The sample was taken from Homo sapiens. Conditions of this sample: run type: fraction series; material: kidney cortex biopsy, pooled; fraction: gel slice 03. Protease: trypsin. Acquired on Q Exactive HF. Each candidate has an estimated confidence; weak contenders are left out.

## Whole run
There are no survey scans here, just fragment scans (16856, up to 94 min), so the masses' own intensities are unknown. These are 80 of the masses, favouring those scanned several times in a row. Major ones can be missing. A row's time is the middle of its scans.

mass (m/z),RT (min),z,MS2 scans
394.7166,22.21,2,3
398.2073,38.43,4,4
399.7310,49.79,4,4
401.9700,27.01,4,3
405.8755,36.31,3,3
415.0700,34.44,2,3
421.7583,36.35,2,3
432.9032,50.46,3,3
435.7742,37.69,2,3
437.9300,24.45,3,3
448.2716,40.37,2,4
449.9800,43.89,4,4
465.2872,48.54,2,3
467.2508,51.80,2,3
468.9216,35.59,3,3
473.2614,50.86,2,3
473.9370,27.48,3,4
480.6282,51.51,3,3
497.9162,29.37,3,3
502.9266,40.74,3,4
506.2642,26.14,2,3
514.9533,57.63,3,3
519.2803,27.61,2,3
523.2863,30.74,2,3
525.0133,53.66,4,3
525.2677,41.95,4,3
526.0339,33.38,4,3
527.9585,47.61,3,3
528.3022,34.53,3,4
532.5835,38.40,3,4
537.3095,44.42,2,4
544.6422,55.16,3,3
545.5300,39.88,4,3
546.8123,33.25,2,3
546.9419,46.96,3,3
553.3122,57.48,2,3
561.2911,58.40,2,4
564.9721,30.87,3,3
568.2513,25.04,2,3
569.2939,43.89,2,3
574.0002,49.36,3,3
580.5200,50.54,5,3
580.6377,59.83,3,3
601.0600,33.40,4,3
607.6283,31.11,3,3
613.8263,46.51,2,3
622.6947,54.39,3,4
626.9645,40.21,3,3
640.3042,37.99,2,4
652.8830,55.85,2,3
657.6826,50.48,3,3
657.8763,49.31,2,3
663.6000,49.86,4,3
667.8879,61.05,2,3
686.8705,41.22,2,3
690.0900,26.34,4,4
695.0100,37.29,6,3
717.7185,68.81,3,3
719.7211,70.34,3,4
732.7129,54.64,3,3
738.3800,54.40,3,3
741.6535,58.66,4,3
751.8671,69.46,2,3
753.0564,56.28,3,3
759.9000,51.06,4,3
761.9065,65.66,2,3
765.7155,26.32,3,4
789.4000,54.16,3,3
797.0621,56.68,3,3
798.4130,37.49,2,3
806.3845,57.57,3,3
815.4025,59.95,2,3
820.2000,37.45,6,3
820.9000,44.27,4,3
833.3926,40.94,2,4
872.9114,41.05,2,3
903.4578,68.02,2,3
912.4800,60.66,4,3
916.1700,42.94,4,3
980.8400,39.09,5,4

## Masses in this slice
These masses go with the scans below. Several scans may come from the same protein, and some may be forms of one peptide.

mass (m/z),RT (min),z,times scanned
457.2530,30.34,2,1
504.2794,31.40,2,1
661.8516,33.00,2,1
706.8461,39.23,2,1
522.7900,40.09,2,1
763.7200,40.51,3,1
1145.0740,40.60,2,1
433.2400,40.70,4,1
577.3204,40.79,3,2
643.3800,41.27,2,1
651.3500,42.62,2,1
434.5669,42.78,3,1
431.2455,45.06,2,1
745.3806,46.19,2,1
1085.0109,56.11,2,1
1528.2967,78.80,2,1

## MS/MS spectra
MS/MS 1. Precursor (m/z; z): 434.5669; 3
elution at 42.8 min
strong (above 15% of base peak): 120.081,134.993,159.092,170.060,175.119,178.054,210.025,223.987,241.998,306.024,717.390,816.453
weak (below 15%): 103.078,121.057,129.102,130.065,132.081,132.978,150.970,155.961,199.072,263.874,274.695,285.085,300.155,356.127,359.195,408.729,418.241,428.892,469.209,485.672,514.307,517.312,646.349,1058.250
Ranked matches: {"WDAIVAEVKDR": "99%"}
Assignments: 159.09 = W immonium; 175.12 = y1; 300.16 = internal-DAI; 359.20 = y6²⁺; 408.73 = y7²⁺; 418.24 = y3; 428.89 = p-NH3³⁺; 517.31 = y4; 646.35 = y5; 717.39 = y6; 816.45 = y7

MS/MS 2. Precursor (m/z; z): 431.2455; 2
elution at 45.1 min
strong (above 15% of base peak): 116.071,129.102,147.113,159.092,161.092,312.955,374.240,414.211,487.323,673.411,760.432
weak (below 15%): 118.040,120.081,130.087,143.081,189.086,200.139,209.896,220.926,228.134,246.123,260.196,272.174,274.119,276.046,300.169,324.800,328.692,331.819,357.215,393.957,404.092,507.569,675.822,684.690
Ranked matches: {"TSWINLK": "99%"}
Assignments: 129.10 = y1-H2O; 130.09 = y1-NH3; 147.11 = y1; 159.09 = W immonium; 161.09 = a2; 189.09 = b2; 200.14 = internal-IN-CO; 228.13 = internal-IN; 246.12 = internal-SW-CO; 260.20 = y2; 272.17 = internal-WI-CO; 274.12 = internal-SW; 300.17 = internal-WI; 328.69 = y5-NH3²⁺; 357.22 = y3-NH3; 374.24 = y3; 414.21 = internal-WIN; 487.32 = y4; 673.41 = y5; 760.43 = y6

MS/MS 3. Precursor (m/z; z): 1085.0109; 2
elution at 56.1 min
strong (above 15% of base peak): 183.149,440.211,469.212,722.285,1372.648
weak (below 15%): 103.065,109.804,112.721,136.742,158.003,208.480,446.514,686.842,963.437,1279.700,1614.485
Ranked matches: {"[Gln->pyro-Glu]-QM[Oxidation]PIGGDVPALQLQYDHC[Carbamidomethyl]K": "60%"}
Assignments: 440.21 = internal-PIGGD; 469.21 = b4; 686.84 = y11²⁺; 722.29 = y5; 963.44 = y7; 1372.65 = y11

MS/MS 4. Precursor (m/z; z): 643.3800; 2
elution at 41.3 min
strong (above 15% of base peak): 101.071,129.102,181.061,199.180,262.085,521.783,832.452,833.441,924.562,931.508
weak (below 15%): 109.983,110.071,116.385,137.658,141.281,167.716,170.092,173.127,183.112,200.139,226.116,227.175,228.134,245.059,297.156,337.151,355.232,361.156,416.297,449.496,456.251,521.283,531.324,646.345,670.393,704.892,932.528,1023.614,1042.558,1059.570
Ranked matches: {"LLQVSVDDRLK": "99%"}
Assignments: 101.07 = Q immonium; 129.10 = y1-H2O; 199.18 = a2; 227.18 = b2; 355.23 = b3; 416.30 = y3; 521.28 = y9-H2O²⁺; 521.78 = y9-NH3²⁺; 531.32 = y4; 646.35 = y5; 832.45 = y7; 931.51 = y8; 1042.56 = y9-NH3; 1059.57 = y9

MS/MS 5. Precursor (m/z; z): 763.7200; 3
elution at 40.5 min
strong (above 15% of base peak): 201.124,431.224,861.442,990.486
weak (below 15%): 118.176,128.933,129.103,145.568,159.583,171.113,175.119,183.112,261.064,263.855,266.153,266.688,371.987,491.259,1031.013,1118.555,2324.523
Ranked matches: {"EVPTTLKEC[Carbamidomethyl]IQEPSSVSQTR": "90%"}
Assignments: 175.12 = y1; 201.12 = a2; 431.22 = y8²⁺; 491.26 = y4; 861.44 = y8; 990.49 = y9; 1031.01 = y18²⁺

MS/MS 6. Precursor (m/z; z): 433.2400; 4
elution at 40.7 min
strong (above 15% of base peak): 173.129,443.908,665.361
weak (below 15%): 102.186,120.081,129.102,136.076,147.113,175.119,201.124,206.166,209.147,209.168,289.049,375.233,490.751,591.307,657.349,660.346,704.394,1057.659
Ranked matches: {"SLSLPERDKISESLR": "90%"}
Assignments: 173.13 = a2; 175.12 = y1; 201.12 = b2; 375.23 = y3; 443.91 = y11³⁺; 591.31 = y5; 665.36 = y11²⁺; 704.39 = y6

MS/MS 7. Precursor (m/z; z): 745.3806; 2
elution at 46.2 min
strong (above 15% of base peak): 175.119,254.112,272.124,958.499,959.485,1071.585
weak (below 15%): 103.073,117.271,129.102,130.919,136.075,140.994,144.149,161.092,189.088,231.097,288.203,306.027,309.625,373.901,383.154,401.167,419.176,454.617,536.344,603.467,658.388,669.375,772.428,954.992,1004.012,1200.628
Ranked matches: {"STTELGENLQELR": "99%"}
Assignments: 161.09 = a2; 175.12 = y1; 189.09 = b2; 231.10 = internal-TE; 272.12 = b3-H2O; 288.20 = y2; 401.17 = b4-H2O; 419.18 = b4; 658.39 = y5; 772.43 = y6; 958.50 = y8; 1071.59 = y9; 1200.63 = y10

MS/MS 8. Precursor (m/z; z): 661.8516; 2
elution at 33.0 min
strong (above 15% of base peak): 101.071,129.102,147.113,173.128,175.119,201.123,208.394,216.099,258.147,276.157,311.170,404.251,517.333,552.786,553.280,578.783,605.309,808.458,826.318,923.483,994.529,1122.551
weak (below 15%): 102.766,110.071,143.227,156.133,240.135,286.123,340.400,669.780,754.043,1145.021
Ranked matches: {"LSQADGSFLKEK": "99%"}
Assignments: 101.07 = Q immonium; 129.10 = y1-H2O; 147.11 = y1; 173.13 = a2; 201.12 = b2; 216.10 = internal-SQ; 258.15 = y2-H2O; 276.16 = y2; 311.17 = b3-H2O; 404.25 = y3; 517.33 = y4; 552.79 = y10-H2O²⁺; 553.28 = y10-NH3²⁺; 605.31 = y11²⁺; 808.46 = y7; 923.48 = y8; 994.53 = y9

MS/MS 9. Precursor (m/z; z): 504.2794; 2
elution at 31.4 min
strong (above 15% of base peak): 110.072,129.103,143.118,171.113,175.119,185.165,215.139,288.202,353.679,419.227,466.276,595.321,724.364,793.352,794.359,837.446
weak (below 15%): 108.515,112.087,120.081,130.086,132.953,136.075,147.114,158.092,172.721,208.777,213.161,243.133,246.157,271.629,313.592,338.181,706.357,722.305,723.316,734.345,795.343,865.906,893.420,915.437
Ranked matches: {"GLLEEKYR": "99%"}
Assignments: 112.09 = R-NH3 immonium; 136.08 = Y immonium; 143.12 = a2; 158.09 = y1-NH3; 171.11 = b2; 175.12 = y1; 215.14 = internal-LE-CO; 243.13 = internal-LE; 338.18 = y2; 353.68 = y5-H2O²⁺; 419.23 = y6²⁺; 466.28 = y3; 595.32 = y4; 706.36 = y5-H2O; 724.36 = y5; 837.45 = y6

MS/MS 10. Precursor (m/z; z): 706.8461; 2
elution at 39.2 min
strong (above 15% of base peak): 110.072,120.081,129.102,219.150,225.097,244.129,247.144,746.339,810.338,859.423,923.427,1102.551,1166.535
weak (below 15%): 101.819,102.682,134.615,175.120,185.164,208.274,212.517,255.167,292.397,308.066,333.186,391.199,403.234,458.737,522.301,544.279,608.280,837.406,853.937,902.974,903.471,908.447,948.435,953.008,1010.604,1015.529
Ranked matches: {"FVSGVLSDQM[Oxidation]SAR": "99%"}
Assignments: 120.08 = F immonium; 175.12 = y1; 219.15 = a2; 244.13 = internal-VSG; 247.14 = b2; 333.19 = y3; 391.20 = b4; 544.28 = y5-CH4SO; 608.28 = y5; 746.34 = y7-CH4SO; 810.34 = y7; 859.42 = y8-CH4SO; 923.43 = y8; 1102.55 = y11-CH4SO; 1166.54 = y11

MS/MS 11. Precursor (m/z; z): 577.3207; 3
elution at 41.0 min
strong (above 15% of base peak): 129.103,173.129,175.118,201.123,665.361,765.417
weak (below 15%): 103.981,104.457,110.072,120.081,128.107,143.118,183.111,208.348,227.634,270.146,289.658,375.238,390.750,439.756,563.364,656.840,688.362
Same neutral mass as scan 6, in a different charge state and at about the same time. Recurring here: that scan's b2, y1, y3 and y11²⁺.
Ranked matches: {"SLSLPERDKISESLR": "90%"}
Assignments: 173.13 = a2; 175.12 = y1; 183.11 = b2-H2O; 201.12 = b2; 270.15 = b3-H2O; 375.24 = y3; 656.84 = y11-NH3²⁺; 665.36 = y11²⁺; 765.42 = y13²⁺

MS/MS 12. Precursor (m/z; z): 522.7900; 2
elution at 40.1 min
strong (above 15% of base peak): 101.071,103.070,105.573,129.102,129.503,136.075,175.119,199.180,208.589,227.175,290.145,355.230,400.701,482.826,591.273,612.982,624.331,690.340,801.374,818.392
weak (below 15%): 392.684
Compared with scan 4, this peptide measures about 241.18 Da lighter. The peaks in common include that scan's b2 and b3. Shifted by that mass: that scan's y3 to 175.12 (y1 here), y4 to 290.15 (y2 here), y7 to 591.27 (y5 here), y8 to 690.34 (y6 here), y9 to 818.39 (y7 here).
Ranked matches: {"LLQVSVDDR": "99%"}
Assignments: 101.07 = Q immonium; 175.12 = y1; 199.18 = a2; 227.18 = b2; 290.15 = y2; 355.23 = b3; 400.70 = y7-H2O²⁺; 591.27 = y5; 690.34 = y6; 801.37 = y7-NH3; 818.39 = y7

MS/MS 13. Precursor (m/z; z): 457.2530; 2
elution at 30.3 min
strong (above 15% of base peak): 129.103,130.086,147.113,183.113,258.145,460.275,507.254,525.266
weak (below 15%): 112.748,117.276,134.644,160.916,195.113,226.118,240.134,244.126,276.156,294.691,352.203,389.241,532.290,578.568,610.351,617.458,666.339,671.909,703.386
Ranked matches: {"[Gln->pyro-Glu]-QVDKALEK": "99%"}
Assignments: 129.10 = y1-H2O; 130.09 = y1-NH3; 147.11 = y1; 183.11 = a2; 258.15 = y2-H2O; 276.16 = y2; 294.69 = y5²⁺; 352.20 = y6²⁺; 389.24 = y3; 460.28 = y4; 507.25 = b5-H2O; 525.27 = b5; 703.39 = y6

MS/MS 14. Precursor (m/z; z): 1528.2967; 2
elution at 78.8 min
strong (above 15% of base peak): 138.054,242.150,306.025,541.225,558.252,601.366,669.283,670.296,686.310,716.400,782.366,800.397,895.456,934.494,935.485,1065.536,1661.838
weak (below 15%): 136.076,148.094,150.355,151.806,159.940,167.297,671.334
Ranked matches: {"QISDNQILLQELGPGDGIVMAFDNVLQK": "90%"}
Assignments: 242.15 = b2; 541.23 = b5-NH3; 558.25 = b5; 601.37 = y5; 669.28 = b6-NH3; 686.31 = b6; 716.40 = y6; 782.37 = b7-NH3; 895.46 = b8-NH3; 934.49 = y8; 1065.54 = y9

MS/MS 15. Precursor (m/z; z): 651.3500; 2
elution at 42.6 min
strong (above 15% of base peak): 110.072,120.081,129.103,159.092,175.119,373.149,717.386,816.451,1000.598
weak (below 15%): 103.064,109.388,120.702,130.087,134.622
The same neutral mass as scan 1, in a different charge state and at about the same time. Shared peaks include that scan's y1, y6 and y7.
Ranked matches: {"WDAIVAEVKDR": "90%"}
Assignments: 159.09 = W immonium; 175.12 = y1; 373.15 = b3; 717.39 = y6; 816.45 = y7

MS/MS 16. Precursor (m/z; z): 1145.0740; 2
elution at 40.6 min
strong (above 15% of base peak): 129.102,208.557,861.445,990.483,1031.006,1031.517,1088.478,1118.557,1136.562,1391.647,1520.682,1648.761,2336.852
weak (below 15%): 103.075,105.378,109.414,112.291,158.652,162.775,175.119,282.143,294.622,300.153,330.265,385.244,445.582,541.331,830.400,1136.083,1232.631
The same neutral mass as scan 5, at another charge and at about the same time. Recurring here: scan 5's y1, y8, y9 and y18²⁺.
Ranked matches: {"EVPTTLKEC[Carbamidomethyl]IQEPSSVSQTR": "90%"}
Assignments: 175.12 = y1; 282.14 = internal-PTT-H2O; 300.15 = internal-PTT; 541.33 = internal-PTTLK; 861.45 = y8; 990.48 = y9; 1031.01 = y18²⁺; 1118.56 = y10; 1136.08 = p-H2O²⁺; 1136.56 = p-NH3²⁺; 1391.65 = y12; 1520.68 = y13

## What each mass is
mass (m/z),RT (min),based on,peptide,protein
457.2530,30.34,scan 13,[Gln->pyro-Glu]-QVDKALEK,UTRN
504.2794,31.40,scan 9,GLLEEKYR,UTRN
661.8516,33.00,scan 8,LSQADGSFLKEK,UTRN
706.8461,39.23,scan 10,FVSGVLSDQM[Oxidation]SAR,SLC37A4
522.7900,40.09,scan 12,LLQVSVDDR,UTRN
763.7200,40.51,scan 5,EVPTTLKEC[Carbamidomethyl]IQEPSSVSQTR,UTRN
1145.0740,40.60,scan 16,EVPTTLKEC[Carbamidomethyl]IQEPSSVSQTR,UTRN
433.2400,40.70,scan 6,SLSLPERDKISESLR,UTRN
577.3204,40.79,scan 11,SLSLPERDKISESLR,UTRN
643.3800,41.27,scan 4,LLQVSVDDRLK,UTRN
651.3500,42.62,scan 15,WDAIVAEVKDR,UTRN
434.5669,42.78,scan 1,WDAIVAEVKDR,UTRN
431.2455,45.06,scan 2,TSWINLK,UTRN
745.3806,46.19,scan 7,STTELGENLQELR,UTRN
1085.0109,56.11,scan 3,[Gln->pyro-Glu]-QM[Oxidation]PIGGDVPALQLQYDHC[Carbamidomethyl]K (uncertain),"UTRN, if the peptide is right"
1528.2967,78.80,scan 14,QISDNQILLQELGPGDGIVMAFDNVLQK,UTRN

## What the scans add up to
- Scans 1, 2, 4, 5, 6, 7, 8, 9, 11, 12, 13, 14, 15 and 16: 11 peptides of Utrophin (UTRN, P46939). These scans cover residues 2046-2057, 2065-2075, 2111-2123, 2151-2165, 2177-2196, 2373-2400, 2422-2428, 2685-2692, 2783-2793 and 2966-2973 of its 3433 residues. Scan 3 may belong here too.